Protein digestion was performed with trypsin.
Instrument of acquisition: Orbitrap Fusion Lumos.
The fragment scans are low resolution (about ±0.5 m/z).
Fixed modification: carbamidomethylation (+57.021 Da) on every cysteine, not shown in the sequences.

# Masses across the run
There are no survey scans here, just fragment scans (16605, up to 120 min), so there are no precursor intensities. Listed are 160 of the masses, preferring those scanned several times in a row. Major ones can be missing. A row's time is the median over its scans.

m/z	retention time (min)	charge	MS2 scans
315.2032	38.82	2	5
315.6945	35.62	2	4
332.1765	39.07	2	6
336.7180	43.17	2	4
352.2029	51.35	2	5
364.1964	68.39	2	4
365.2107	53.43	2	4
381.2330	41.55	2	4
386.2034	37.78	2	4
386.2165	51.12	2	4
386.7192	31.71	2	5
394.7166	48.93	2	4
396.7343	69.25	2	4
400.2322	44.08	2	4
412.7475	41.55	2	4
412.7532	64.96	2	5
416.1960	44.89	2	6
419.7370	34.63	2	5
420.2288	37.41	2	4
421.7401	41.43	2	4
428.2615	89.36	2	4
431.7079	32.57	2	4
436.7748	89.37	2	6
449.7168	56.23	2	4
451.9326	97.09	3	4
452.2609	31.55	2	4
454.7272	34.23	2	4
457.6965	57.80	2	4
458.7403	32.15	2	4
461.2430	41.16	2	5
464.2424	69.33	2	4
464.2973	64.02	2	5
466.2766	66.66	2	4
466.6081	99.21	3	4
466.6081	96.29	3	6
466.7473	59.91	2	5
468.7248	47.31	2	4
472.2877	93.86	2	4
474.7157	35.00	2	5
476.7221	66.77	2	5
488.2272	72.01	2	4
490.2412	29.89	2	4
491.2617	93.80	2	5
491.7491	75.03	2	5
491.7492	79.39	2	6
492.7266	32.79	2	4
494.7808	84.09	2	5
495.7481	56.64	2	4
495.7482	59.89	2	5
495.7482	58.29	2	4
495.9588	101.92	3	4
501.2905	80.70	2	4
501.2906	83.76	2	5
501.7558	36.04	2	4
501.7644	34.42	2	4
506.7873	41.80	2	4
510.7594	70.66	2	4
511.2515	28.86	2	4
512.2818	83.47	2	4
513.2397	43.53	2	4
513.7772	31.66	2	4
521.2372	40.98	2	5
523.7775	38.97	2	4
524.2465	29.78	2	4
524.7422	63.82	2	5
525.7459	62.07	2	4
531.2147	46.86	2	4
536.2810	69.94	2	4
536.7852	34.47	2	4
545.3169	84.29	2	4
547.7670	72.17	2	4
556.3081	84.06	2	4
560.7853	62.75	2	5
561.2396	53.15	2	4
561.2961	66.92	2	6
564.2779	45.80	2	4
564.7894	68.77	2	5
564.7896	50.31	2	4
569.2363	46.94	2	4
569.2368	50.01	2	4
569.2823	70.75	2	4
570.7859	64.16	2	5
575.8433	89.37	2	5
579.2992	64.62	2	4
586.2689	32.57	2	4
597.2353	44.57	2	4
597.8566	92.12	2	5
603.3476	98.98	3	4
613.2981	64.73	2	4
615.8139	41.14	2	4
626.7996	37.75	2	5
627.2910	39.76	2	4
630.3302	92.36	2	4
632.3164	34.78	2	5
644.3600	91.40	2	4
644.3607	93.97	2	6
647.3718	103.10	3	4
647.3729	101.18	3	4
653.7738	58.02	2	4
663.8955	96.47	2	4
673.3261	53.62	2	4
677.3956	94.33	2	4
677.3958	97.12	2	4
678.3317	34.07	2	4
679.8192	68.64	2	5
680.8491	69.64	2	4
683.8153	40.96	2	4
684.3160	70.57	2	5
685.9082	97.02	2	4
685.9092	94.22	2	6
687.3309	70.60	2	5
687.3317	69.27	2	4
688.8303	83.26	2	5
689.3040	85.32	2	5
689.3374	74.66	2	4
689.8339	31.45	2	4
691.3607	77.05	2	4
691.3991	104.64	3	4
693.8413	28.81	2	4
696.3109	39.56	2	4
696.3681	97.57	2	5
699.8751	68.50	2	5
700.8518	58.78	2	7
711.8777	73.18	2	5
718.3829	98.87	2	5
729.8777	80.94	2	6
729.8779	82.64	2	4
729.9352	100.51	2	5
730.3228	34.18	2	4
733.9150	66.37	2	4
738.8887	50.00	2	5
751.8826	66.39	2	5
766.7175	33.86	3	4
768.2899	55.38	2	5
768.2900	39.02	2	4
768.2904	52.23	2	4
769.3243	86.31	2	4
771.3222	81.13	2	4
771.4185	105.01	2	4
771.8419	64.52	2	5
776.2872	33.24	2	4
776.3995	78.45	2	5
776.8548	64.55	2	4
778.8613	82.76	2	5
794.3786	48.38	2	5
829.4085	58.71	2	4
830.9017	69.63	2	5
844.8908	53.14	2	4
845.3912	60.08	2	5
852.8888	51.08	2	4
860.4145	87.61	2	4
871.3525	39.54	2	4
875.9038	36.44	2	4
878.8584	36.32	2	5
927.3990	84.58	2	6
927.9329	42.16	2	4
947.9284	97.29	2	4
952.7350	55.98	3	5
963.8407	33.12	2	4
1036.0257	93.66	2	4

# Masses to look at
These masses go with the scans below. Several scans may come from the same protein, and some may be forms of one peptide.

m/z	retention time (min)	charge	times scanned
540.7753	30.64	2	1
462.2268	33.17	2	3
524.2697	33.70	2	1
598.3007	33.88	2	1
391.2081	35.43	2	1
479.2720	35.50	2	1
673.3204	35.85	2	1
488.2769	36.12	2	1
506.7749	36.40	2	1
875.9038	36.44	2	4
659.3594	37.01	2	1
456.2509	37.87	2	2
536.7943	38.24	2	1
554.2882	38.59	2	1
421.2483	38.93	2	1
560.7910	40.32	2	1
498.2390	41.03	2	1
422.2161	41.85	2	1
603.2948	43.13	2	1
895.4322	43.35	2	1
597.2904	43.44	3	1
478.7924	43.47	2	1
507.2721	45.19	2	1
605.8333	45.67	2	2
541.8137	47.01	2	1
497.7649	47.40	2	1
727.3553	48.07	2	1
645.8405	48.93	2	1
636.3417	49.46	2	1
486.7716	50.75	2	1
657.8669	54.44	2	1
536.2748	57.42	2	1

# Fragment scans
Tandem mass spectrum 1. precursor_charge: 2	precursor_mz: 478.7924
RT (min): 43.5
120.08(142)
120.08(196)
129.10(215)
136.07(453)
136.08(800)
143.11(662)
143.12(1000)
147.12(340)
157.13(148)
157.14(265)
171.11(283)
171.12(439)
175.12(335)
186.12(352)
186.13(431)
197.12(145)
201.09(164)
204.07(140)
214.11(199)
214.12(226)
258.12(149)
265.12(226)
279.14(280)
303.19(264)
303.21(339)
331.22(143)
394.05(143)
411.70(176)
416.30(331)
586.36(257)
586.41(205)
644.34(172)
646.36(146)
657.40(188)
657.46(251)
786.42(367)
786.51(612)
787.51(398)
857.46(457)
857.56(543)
Candidate: VAEAAVIGVK - 0.98
Assigned peaks: [(147.12, "y1"), (303.21, "y3"), (416.30, "y4"), (258.12, "y5^2+"), (586.36, "y6"), (657.46, "y7"), (786.51, "y8"), (857.56, "y9"), (171.12, "b2"), (129.10, "y1-H2O"), (143.12, "a2"), (787.51, "y8 M+1")]

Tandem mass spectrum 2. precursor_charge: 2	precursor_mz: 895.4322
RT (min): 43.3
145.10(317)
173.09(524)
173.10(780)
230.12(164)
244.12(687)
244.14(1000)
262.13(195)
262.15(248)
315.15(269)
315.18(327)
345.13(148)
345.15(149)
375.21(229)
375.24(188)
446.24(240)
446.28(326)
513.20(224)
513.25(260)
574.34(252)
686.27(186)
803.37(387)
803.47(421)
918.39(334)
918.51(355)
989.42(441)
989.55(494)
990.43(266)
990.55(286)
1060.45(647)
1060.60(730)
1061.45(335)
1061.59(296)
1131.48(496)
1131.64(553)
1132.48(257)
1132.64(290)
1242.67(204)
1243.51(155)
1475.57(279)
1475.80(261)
Candidate: TAAASEQAAADTQQALDK - 0.99
Assigned peaks: [(262.15, "y2"), (375.21, "y3"), (446.28, "y4"), (574.34, "y5"), (803.47, "y7"), (918.51, "y8"), (989.55, "y9"), (1060.60, "y10"), (1131.64, "y11"), (1475.57, "y14"), (173.10, "b2"), (244.14, "b3"), (315.18, "b4"), (1242.67, "y12-NH3"), (513.25, "b6-H2O"), (145.10, "a2"), (990.43, "y9 M+1"), (1061.45, "y10 M+1"), (1132.48, "y11 M+1"), (1243.51, "y12-NH3 M+1")]

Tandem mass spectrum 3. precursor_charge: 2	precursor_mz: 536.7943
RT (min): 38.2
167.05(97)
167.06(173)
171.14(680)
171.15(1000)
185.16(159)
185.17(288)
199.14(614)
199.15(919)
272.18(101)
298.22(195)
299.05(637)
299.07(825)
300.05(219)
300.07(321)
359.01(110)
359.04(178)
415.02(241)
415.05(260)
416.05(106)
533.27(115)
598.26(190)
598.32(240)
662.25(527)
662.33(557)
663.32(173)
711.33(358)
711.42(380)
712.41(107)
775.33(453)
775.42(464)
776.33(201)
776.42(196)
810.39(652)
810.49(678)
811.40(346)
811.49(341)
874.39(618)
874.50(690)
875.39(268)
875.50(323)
Candidate: VVVIEM(+15.99)NPR - 0.99
Assigned peaks: [(272.18, "y2"), (533.27, "y4"), (662.33, "y5"), (775.42, "y6"), (874.50, "y7"), (199.15, "b2"), (298.22, "b3"), (171.15, "a2"), (663.32, "y5 M+1"), (776.33, "y6 M+1"), (875.39, "y7 M+1")]

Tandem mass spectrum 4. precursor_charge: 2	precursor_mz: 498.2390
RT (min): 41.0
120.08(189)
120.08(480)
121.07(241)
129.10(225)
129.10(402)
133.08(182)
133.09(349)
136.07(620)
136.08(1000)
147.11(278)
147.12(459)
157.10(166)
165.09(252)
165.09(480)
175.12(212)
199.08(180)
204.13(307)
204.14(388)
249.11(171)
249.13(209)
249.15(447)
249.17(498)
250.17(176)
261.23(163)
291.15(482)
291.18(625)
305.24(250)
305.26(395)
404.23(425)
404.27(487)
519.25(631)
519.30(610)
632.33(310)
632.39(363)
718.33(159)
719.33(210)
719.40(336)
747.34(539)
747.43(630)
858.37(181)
Candidate: M(+15.99)TDLDLSGK - 0.99
Assigned peaks: [(147.12, "y1"), (204.14, "y2"), (291.18, "y3"), (404.27, "y4"), (519.25, "y5"), (632.39, "y6"), (747.43, "y7"), (249.17, "b2"), (129.10, "y1-H2O"), (120.08, "a1")]

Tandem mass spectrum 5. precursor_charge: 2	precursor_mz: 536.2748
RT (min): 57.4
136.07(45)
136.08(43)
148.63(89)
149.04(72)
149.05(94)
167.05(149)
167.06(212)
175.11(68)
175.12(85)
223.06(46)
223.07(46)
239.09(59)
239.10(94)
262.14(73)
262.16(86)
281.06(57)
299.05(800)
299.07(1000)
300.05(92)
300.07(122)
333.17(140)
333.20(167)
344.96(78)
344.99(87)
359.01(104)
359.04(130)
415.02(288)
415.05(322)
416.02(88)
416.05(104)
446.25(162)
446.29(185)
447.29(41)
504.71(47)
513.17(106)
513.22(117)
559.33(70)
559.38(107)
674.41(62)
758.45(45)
Candidate: (-17.03)-QATNDLLASR - 0.90
Assigned peaks: [(175.12, "y1"), (262.16, "y2"), (333.20, "y3"), (446.29, "y4"), (559.38, "y5"), (674.41, "y6"), (513.22, "b5"), (447.29, "y4 M+1")]

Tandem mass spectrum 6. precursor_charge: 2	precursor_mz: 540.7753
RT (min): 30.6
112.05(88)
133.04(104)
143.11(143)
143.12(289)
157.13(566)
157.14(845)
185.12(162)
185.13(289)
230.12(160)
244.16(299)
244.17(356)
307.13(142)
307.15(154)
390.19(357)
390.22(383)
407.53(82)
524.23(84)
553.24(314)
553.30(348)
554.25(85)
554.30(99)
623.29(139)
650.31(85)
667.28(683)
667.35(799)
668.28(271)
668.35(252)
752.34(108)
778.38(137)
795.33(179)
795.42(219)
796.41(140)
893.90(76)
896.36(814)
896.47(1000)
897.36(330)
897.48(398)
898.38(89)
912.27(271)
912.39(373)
Candidate: AITQNYGTGR - 0.99
Assigned peaks: [(390.22, "y4"), (553.30, "y5"), (667.35, "y6"), (795.42, "y7"), (896.47, "y8"), (185.13, "b2"), (650.31, "y6-NH3"), (778.38, "y7-NH3"), (157.14, "a2"), (554.25, "y5 M+1"), (668.28, "y6 M+1"), (796.41, "y7 M+1"), (897.36, "y8 M+1")]

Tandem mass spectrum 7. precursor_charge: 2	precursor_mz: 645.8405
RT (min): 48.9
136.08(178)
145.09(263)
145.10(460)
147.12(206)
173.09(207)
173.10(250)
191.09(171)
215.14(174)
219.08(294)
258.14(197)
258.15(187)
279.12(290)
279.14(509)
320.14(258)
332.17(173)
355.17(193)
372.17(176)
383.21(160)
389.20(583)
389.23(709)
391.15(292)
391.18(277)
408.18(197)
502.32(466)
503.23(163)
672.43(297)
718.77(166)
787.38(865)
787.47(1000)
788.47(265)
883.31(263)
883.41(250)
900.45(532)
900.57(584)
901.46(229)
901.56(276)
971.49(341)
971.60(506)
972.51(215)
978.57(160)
Candidate: TAM(+15.99)AIDAVINQK - 0.99
Assigned peaks: [(147.12, "y1"), (389.23, "y3"), (502.32, "y4"), (672.43, "y6"), (787.47, "y7"), (900.57, "y8"), (971.60, "y9"), (173.10, "b2"), (320.14, "b3"), (391.15, "b4"), (258.14, "y2-NH3"), (372.17, "y3-NH3"), (145.10, "a2"), (503.23, "y4 M+1"), (788.47, "y7 M+1"), (901.46, "y8 M+1"), (972.51, "y9 M+1")]

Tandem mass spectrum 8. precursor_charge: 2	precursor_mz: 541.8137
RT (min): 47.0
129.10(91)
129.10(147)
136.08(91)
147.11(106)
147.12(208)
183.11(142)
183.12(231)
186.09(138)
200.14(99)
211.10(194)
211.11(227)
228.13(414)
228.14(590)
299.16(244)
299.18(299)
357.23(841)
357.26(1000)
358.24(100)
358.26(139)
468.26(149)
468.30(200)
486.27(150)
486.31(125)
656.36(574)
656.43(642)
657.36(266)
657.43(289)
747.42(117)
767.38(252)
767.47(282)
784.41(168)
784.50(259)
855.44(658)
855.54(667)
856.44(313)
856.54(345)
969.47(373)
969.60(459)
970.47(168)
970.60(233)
Candidate: INAQGIEPLK - 0.99
Assigned peaks: [(147.12, "y1"), (357.26, "y3"), (486.27, "y4"), (656.43, "y6"), (784.50, "y7"), (855.54, "y8"), (969.60, "y9"), (228.14, "b2"), (299.18, "b3"), (129.10, "y1-H2O"), (468.30, "y4-H2O"), (767.47, "y7-NH3"), (211.11, "b2-NH3"), (200.14, "a2"), (358.24, "y3 M+1"), (657.36, "y6 M+1"), (856.44, "y8 M+1"), (970.47, "y9 M+1")]

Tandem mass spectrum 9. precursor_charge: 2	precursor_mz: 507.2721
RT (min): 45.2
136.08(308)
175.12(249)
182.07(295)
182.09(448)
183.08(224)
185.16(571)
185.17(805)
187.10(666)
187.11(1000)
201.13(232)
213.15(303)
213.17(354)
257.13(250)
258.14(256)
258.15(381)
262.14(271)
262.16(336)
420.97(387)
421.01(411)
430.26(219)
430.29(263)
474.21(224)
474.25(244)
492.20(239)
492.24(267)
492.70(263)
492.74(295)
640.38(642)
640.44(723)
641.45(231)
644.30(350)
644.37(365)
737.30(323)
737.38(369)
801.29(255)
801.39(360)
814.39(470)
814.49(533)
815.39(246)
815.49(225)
Candidate: AQGLGLPDSR - 0.90
Assigned peaks: [(175.12, "y1"), (262.16, "y2"), (474.25, "y4"), (644.37, "y6"), (814.49, "y8"), (257.13, "b3"), (182.09, "b2-H2O"), (815.39, "y8 M+1")]

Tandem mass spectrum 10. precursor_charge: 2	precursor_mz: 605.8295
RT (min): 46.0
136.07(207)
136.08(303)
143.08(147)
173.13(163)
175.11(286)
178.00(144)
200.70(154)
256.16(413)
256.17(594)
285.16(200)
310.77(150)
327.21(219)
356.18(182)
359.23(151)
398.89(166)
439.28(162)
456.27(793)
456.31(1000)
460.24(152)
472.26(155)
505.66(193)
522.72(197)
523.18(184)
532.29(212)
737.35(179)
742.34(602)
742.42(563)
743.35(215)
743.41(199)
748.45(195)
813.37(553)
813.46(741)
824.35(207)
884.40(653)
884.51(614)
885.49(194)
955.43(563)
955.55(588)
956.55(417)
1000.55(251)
Candidate: AAIAAAGNDPLAR - 0.99
Assigned peaks: [(175.11, "y1"), (359.23, "y3"), (456.31, "y4"), (742.34, "y7"), (813.46, "y8"), (884.40, "y9"), (955.55, "y10"), (143.08, "b2"), (256.17, "b3"), (327.21, "b4"), (439.28, "y4-NH3"), (737.35, "b9-H2O"), (956.55, "y10 M+1")]

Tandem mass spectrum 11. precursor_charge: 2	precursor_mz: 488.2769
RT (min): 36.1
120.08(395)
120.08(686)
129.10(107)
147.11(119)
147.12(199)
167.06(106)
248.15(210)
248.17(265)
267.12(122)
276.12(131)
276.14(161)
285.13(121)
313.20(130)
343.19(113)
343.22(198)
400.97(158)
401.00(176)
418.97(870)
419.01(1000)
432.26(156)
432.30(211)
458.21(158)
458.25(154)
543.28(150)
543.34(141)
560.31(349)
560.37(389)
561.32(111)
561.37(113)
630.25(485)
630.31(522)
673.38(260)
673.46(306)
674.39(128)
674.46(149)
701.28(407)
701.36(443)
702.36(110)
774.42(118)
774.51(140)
Candidate: GGSTIQAITK - 0.90
Assigned peaks: [(147.12, "y1"), (248.17, "y2"), (432.30, "y4"), (560.37, "y5"), (673.46, "y6"), (774.51, "y7"), (129.10, "y1-H2O"), (343.22, "y3-H2O"), (543.28, "y5-NH3"), (285.13, "b4-H2O"), (561.32, "y5 M+1"), (674.39, "y6 M+1")]

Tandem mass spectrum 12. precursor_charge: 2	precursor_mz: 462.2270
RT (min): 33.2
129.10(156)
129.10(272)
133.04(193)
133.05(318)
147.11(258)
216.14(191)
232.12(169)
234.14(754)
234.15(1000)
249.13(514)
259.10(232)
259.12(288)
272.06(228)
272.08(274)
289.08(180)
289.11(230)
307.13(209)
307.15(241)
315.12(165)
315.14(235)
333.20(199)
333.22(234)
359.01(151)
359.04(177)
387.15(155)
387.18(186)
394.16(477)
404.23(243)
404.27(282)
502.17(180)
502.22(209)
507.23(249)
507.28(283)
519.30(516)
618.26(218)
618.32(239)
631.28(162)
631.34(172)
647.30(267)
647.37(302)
Candidate: EFQDAVSK - 0.99
Assigned peaks: [(147.11, "y1"), (234.15, "y2"), (333.22, "y3"), (404.27, "y4"), (519.30, "y5"), (647.37, "y6"), (129.10, "y1-H2O"), (216.14, "y2-H2O"), (259.12, "b2-H2O"), (387.15, "b3-H2O"), (502.17, "b4-H2O"), (249.13, "a2")]

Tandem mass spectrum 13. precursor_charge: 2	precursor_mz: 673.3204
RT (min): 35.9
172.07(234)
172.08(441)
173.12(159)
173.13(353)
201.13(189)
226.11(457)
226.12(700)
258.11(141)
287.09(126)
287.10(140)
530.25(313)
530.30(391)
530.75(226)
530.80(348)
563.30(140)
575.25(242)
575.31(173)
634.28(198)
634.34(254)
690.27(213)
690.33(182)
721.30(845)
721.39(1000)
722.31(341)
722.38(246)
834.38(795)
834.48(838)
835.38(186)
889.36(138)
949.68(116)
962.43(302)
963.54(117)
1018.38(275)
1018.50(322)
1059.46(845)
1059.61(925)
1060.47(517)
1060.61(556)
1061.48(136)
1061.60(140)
Candidate: NGDPQLSAAESTR - 0.99
Assigned peaks: [(563.30, "y5"), (634.34, "y6"), (721.39, "y7"), (834.48, "y8"), (962.43, "y9"), (1059.61, "y10"), (530.30, "y10^2+"), (172.08, "b2"), (287.10, "b3"), (258.11, "y2-H2O"), (722.31, "y7 M+1"), (835.38, "y8 M+1"), (963.54, "y9 M+1"), (1060.47, "y10 M+1")]

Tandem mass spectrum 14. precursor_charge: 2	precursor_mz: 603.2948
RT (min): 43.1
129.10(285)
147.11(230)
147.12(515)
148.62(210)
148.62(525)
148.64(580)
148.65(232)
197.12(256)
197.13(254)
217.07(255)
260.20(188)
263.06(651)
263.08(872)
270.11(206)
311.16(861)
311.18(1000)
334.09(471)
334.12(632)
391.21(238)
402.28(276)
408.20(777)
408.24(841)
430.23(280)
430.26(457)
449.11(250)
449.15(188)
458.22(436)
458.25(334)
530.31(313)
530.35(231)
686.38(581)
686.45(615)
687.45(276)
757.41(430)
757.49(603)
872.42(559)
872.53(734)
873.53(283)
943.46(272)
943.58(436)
Candidate: M(+15.99)DADAGVQAALK - 0.99
Assigned peaks: [(147.12, "y1"), (260.20, "y2"), (402.28, "y4"), (530.31, "y5"), (686.45, "y7"), (757.49, "y8"), (872.53, "y9"), (943.58, "y10"), (263.08, "b2"), (334.12, "b3"), (449.11, "b4"), (129.10, "y1-H2O"), (687.45, "y7 M+1"), (873.53, "y9 M+1")]

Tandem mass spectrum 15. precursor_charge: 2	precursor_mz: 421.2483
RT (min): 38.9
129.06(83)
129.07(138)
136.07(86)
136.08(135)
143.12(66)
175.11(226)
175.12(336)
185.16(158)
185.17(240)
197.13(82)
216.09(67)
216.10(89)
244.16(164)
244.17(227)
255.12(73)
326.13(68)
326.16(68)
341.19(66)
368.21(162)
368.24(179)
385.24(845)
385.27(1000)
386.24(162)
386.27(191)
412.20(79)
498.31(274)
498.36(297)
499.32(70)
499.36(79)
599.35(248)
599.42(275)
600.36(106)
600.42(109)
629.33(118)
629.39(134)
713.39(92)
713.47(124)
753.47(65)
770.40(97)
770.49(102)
Candidate: AGNTLPLR - 0.99
Assigned peaks: [(175.12, "y1"), (385.27, "y3"), (498.36, "y4"), (599.42, "y5"), (713.47, "y6"), (770.49, "y7"), (129.07, "b2"), (368.24, "y3-NH3"), (753.47, "y7-NH3"), (326.13, "b4-H2O"), (412.20, "p-H2O^2+"), (386.24, "y3 M+1"), (499.32, "y4 M+1"), (600.36, "y5 M+1")]

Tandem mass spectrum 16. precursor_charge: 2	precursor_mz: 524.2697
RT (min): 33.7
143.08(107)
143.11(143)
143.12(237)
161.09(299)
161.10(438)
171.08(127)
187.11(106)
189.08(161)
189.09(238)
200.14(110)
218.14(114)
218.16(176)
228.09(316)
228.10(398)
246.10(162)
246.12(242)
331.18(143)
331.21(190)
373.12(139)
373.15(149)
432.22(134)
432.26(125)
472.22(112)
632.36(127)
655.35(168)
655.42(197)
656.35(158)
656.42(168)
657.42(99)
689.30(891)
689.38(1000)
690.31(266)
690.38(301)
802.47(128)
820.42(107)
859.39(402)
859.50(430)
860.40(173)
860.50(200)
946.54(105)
Candidate: TSGIGAEDVAK - 0.99
Assigned peaks: [(432.22, "y4"), (632.36, "y6"), (689.38, "y7"), (802.47, "y8"), (859.50, "y9"), (946.54, "y10"), (189.09, "b2"), (246.12, "b3"), (200.14, "y2-H2O"), (171.08, "b2-H2O"), (228.10, "b3-H2O"), (161.10, "a2"), (331.21, "a4"), (218.14, "y2 or a3"), (690.31, "y7 M+1"), (860.40, "y9 M+1")]

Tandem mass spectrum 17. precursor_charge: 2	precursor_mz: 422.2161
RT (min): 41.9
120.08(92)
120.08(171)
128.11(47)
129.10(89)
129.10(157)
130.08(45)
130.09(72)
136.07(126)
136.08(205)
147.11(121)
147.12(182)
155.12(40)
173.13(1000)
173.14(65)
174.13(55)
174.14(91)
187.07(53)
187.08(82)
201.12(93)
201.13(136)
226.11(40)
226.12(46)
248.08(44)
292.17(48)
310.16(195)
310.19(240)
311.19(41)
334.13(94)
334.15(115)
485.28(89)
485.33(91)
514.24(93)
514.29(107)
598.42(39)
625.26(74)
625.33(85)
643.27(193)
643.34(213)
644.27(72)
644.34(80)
Candidate: TVEGFYK - 0.95
Assigned peaks: [(147.12, "y1"), (310.19, "y2"), (514.29, "y4"), (643.34, "y5"), (201.13, "b2"), (129.10, "y1-H2O"), (292.17, "y2-H2O"), (625.33, "y5-H2O"), (173.13, "a2"), (120.08, "F immonium"), (136.08, "Y immonium"), (644.27, "y5 M+1")]

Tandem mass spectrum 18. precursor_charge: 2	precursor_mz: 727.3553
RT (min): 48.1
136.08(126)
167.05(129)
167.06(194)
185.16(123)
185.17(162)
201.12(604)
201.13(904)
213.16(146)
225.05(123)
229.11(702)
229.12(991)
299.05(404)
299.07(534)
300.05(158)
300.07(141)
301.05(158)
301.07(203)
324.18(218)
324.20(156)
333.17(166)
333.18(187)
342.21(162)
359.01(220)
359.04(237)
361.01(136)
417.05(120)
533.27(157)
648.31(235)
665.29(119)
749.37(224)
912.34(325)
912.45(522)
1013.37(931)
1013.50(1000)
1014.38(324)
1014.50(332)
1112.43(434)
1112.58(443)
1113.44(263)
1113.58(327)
Candidate: EVIVTYTDAEGEK - 0.99
Assigned peaks: [(333.18, "y3"), (533.27, "y5"), (648.31, "y6"), (749.37, "y7"), (912.45, "y8"), (1013.50, "y9"), (1112.58, "y10"), (229.12, "b2"), (342.21, "b3"), (324.18, "b3-H2O"), (201.13, "a2"), (136.08, "Y immonium"), (1014.38, "y9 M+1"), (1113.44, "y10 M+1")]

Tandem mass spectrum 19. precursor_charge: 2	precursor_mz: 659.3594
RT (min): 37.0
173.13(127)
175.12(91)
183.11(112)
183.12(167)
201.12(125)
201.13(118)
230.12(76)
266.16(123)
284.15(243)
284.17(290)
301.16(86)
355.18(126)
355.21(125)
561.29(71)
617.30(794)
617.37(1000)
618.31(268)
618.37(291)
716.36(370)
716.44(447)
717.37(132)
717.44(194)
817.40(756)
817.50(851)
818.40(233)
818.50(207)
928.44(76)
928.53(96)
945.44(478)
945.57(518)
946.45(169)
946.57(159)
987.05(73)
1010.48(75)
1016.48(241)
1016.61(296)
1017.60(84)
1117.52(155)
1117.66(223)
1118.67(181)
Candidate: VTTAQTVGGSGALR - 0.99
Assigned peaks: [(175.12, "y1"), (617.37, "y7"), (716.44, "y8"), (817.50, "y9"), (945.57, "y10"), (1016.61, "y11"), (1117.66, "y12"), (201.12, "b2"), (928.53, "y10-NH3"), (183.12, "b2-H2O"), (284.17, "b3-H2O"), (355.18, "b4-H2O"), (173.13, "a2"), (618.31, "y7 M+1"), (717.37, "y8 M+1"), (818.40, "y9 M+1"), (946.45, "y10 M+1"), (1017.60, "y11 M+1"), (1118.67, "y12 M+1")]

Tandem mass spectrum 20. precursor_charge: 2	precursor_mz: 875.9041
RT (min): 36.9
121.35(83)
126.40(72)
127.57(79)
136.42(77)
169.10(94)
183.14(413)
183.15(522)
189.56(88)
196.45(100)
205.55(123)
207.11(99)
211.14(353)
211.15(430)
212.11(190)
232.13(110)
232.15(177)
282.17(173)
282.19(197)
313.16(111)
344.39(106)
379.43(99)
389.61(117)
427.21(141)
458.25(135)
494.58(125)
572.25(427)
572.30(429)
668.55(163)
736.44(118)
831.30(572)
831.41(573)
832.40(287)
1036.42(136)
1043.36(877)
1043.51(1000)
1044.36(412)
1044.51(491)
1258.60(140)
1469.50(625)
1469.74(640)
Candidate: PIAPNTNPDGSDNPEGR - 0.99
Assigned peaks: [(232.15, "y2"), (458.25, "y4"), (572.30, "y5"), (831.41, "y8"), (1043.51, "y10"), (1258.60, "y12"), (1469.74, "y14"), (211.15, "b2"), (282.19, "b3"), (379.43, "b4"), (183.15, "a2"), (1036.42, "a11"), (832.40, "y8 M+1"), (1044.36, "y10 M+1")]

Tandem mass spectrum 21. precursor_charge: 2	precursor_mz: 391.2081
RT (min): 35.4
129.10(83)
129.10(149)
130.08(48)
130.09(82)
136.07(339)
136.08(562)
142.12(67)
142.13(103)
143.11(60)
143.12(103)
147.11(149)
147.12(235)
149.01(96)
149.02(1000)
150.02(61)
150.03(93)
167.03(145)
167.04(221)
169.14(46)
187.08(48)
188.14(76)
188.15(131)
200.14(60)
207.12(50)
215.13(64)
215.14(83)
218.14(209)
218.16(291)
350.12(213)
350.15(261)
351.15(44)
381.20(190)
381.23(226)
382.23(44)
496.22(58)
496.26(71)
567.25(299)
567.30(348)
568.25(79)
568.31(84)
Candidate: TIADYAK - 0.99
Assigned peaks: [(147.12, "y1"), (218.16, "y2"), (381.23, "y3"), (496.26, "y4"), (567.30, "y5"), (215.14, "b2"), (129.10, "y1-H2O"), (200.14, "y2-H2O"), (187.08, "a2"), (136.08, "Y immonium"), (568.25, "y5 M+1")]

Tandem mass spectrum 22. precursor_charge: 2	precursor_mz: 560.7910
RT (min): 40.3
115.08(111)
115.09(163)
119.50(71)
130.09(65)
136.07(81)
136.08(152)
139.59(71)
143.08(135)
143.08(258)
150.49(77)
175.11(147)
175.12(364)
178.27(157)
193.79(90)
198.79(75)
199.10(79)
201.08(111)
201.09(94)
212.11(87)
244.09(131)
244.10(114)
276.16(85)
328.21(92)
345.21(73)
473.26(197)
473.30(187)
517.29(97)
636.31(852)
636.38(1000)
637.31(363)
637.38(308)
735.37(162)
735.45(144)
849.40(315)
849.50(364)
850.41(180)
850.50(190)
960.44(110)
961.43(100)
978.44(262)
Candidate: AAENVYQAVR - 0.99
Assigned peaks: [(175.12, "y1"), (345.21, "y3"), (473.26, "y4"), (636.38, "y5"), (735.37, "y6"), (849.50, "y7"), (978.44, "y8"), (143.08, "b2"), (328.21, "y3-NH3"), (960.44, "y8-H2O"), (115.09, "a2"), (244.09, "a3"), (136.08, "Y immonium"), (637.31, "y5 M+1"), (850.41, "y7 M+1")]

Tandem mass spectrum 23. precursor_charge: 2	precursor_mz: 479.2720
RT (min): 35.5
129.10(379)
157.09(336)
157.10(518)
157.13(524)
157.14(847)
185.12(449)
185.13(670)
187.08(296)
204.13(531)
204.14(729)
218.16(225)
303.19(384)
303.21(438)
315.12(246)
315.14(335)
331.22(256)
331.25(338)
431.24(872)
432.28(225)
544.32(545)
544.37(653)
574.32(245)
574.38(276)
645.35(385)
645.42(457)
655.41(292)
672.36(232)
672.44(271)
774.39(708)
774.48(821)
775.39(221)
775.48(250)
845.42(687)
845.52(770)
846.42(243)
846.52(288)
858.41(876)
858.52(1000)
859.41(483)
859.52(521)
Candidate: VGEQIGAVGK - 0.99
Assigned peaks: [(204.14, "y2"), (303.21, "y3"), (431.24, "y5"), (544.37, "y6"), (672.44, "y7"), (858.52, "y9"), (157.14, "b2"), (187.08, "y2-NH3"), (129.10, "a2"), (655.41, "b7 or y7-NH3"), (432.28, "y5 M+1"), (859.41, "y9 M+1")]

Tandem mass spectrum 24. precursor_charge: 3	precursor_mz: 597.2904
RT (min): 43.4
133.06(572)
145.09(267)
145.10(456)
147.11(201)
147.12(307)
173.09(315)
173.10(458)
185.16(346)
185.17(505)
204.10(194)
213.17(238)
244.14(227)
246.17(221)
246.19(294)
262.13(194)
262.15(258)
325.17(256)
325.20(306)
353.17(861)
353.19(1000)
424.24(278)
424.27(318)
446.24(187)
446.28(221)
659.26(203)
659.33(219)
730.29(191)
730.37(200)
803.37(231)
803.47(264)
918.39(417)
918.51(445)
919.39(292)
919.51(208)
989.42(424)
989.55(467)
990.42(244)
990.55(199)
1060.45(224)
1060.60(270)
Same neutral mass as scan 2, in a different charge state and at about the same time. Recurring here: scan 2's b2, b3, y2, y4, y7, y8, y9 and y10.
Candidate: TAAASEQAAADTQQALDK - 0.99
Assigned peaks: [(147.12, "y1"), (262.15, "y2"), (446.28, "y4"), (803.47, "y7"), (918.51, "y8"), (989.55, "y9"), (1060.60, "y10"), (173.10, "b2"), (244.14, "b3"), (659.33, "b7"), (730.37, "b8"), (145.10, "a2"), (919.39, "y8 M+1"), (990.42, "y9 M+1")]

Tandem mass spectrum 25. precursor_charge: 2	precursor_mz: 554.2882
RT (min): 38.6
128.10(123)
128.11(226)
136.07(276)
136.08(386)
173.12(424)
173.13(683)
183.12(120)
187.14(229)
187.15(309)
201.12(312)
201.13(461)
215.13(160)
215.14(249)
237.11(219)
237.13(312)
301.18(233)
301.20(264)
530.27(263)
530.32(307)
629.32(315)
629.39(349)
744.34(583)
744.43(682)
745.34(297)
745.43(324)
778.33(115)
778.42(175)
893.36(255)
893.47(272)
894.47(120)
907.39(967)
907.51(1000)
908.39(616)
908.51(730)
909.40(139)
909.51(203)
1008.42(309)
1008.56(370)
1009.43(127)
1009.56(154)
Candidate: VTYDVTQGPK - 0.99
Assigned peaks: [(301.20, "y3"), (530.32, "y5"), (629.39, "y6"), (744.43, "y7"), (907.51, "y8"), (1008.56, "y9"), (201.13, "b2"), (183.12, "b2-H2O"), (173.13, "a2"), (136.08, "Y immonium"), (745.34, "y7 M+1"), (908.39, "y8 M+1"), (1009.43, "y9 M+1")]

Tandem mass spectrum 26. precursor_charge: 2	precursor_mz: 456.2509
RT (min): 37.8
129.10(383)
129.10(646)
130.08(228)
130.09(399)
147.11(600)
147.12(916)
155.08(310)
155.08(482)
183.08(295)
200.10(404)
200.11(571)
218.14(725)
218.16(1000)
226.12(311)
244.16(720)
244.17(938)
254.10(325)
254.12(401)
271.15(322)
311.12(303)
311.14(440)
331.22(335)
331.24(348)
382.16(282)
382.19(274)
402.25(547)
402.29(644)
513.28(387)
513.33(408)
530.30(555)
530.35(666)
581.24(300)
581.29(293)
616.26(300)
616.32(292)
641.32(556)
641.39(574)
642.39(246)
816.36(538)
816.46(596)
Candidate: (-17.03)-QAAQQALAK - 0.99
Assigned peaks: [(147.12, "y1"), (218.16, "y2"), (331.24, "y3"), (402.29, "y4"), (530.35, "y5"), (183.08, "b2"), (254.12, "b3"), (382.16, "b4"), (581.24, "b6"), (129.10, "y1-H2O"), (200.11, "y2-H2O"), (155.08, "a2"), (226.12, "a3")]

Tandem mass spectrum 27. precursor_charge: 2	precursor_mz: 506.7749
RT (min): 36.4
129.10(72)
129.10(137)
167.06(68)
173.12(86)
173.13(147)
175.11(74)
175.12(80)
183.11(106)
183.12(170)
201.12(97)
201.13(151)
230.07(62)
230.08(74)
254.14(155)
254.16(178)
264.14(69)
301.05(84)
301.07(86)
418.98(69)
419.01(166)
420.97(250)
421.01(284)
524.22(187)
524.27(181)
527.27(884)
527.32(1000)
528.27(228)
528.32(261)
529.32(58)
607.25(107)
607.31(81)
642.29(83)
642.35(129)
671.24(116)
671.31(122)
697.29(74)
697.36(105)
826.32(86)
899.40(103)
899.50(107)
Candidate: LSAVDPGTPR - 0.99
Assigned peaks: [(175.12, "y1"), (527.32, "y5"), (264.14, "y5^2+"), (642.35, "y6"), (899.50, "y9"), (201.13, "b2"), (183.12, "b2-H2O"), (173.13, "a2"), (254.14, "b3-H2O or y2-H2O"), (528.27, "y5 M+1")]

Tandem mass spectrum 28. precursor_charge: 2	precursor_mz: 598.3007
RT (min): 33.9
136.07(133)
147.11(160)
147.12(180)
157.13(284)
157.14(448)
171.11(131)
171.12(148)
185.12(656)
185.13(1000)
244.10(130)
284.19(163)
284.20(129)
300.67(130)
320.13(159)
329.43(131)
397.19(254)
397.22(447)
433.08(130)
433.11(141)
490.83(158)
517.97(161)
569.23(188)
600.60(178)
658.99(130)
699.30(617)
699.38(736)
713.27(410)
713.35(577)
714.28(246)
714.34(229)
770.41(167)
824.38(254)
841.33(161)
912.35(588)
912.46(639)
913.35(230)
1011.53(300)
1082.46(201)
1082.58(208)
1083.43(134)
Candidate: IAVAQGSGN(+0.98)SYK - 0.98
Assigned peaks: [(147.12, "y1"), (397.22, "y3"), (569.23, "y5"), (713.35, "y7"), (841.33, "y8"), (912.46, "y9"), (1011.53, "y10"), (1082.58, "y11"), (185.13, "b2"), (284.19, "b3"), (824.38, "y8-NH3"), (157.14, "a2"), (136.07, "Y immonium"), (714.28, "y7 M+1"), (913.35, "y9 M+1"), (1083.43, "y11 M+1")]

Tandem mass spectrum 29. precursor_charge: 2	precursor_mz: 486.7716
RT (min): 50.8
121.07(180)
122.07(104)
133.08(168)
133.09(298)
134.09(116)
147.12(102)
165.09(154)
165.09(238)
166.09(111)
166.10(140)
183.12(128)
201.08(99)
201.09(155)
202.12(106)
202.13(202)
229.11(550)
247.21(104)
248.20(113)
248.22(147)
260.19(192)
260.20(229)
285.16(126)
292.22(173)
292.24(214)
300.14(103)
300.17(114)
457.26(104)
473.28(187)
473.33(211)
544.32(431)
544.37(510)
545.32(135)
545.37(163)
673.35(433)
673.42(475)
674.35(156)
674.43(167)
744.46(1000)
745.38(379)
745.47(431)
Candidate: DLAEAGGVLK - 0.99
Assigned peaks: [(147.12, "y1"), (260.20, "y2"), (473.33, "y5"), (544.37, "y6"), (673.42, "y7"), (744.46, "y8"), (229.11, "b2"), (300.17, "b3"), (201.09, "a2"), (545.32, "y6 M+1"), (674.35, "y7 M+1"), (745.38, "y8 M+1")]

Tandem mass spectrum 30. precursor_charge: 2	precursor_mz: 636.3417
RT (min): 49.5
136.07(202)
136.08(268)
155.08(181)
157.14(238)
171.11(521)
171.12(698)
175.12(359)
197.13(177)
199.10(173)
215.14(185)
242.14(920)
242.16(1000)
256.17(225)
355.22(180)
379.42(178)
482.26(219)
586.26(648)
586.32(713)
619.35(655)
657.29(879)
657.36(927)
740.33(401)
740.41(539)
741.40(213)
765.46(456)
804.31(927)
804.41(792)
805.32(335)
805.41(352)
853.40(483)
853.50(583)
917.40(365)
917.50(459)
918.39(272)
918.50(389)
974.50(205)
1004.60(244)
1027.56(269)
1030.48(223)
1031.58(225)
Candidate: VAALLM(+15.99)APNEAR - 0.99
Assigned peaks: [(175.12, "y1"), (586.32, "y5"), (657.36, "y6"), (804.31, "y7"), (917.50, "y8"), (1030.48, "y9"), (171.12, "b2"), (242.16, "b3"), (355.22, "b4"), (157.14, "y1-H2O"), (765.46, "b8-H2O"), (918.39, "y8 M+1")]

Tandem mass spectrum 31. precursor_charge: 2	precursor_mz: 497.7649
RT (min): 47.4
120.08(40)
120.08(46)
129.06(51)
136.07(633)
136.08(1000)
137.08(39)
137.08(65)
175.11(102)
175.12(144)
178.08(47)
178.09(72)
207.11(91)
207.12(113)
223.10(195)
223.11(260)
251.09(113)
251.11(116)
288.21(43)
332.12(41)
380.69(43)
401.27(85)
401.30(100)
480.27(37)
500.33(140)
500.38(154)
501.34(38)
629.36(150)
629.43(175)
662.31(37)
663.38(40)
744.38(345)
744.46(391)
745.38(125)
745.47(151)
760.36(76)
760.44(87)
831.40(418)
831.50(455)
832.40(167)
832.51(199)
Candidate: YSDEVIIR - 0.99
Assigned peaks: [(175.12, "y1"), (288.21, "y2"), (401.30, "y3"), (500.38, "y4"), (629.43, "y5"), (744.46, "y6"), (831.50, "y7"), (251.11, "b2"), (223.11, "a2"), (501.34, "y4 M+1"), (745.38, "y6 M+1"), (832.40, "y7 M+1")]

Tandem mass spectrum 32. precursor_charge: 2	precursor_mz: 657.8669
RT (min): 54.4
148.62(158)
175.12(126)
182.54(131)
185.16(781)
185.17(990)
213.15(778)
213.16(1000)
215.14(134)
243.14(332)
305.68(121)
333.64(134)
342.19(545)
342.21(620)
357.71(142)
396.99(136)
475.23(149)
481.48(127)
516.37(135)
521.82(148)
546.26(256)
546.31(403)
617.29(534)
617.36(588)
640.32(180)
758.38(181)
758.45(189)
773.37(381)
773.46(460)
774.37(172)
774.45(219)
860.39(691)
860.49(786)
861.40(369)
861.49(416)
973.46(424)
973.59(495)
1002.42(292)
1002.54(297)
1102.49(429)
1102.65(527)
Candidate: VLELSGVAAADAAK - 0.99
Assigned peaks: [(475.23, "y5"), (546.31, "y6"), (617.36, "y7"), (773.46, "y9"), (860.49, "y10"), (973.59, "y11"), (1102.65, "y12"), (213.16, "b2"), (342.21, "b3"), (185.17, "a2"), (774.37, "y9 M+1"), (861.40, "y10 M+1")]

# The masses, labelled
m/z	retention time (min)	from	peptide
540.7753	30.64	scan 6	AITQNYGTGR
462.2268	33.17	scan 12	EFQDAVSK
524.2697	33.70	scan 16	TSGIGAEDVAK
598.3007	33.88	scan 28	IAVAQGSGN(+0.98)SYK
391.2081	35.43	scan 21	TIADYAK
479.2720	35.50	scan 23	VGEQIGAVGK
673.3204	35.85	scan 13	NGDPQLSAAESTR
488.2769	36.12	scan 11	GGSTIQAITK
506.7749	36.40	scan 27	LSAVDPGTPR
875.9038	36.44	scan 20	PIAPNTNPDGSDNPEGR
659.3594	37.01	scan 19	VTTAQTVGGSGALR
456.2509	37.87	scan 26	(-17.03)-QAAQQALAK
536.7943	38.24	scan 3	VVVIEM(+15.99)NPR
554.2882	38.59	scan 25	VTYDVTQGPK
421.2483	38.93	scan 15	AGNTLPLR
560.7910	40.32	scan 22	AAENVYQAVR
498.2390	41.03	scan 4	M(+15.99)TDLDLSGK
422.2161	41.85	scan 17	TVEGFYK
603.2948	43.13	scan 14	M(+15.99)DADAGVQAALK
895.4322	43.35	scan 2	TAAASEQAAADTQQALDK
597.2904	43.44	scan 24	TAAASEQAAADTQQALDK
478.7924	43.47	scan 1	VAEAAVIGVK
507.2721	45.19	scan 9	AQGLGLPDSR
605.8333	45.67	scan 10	AAIAAAGNDPLAR
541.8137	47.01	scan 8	INAQGIEPLK
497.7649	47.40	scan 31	YSDEVIIR
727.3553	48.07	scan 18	EVIVTYTDAEGEK
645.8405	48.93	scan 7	TAM(+15.99)AIDAVINQK
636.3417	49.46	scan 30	VAALLM(+15.99)APNEAR
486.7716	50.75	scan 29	DLAEAGGVLK
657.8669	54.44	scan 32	VLELSGVAAADAAK
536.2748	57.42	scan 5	(-17.03)-QATNDLLASR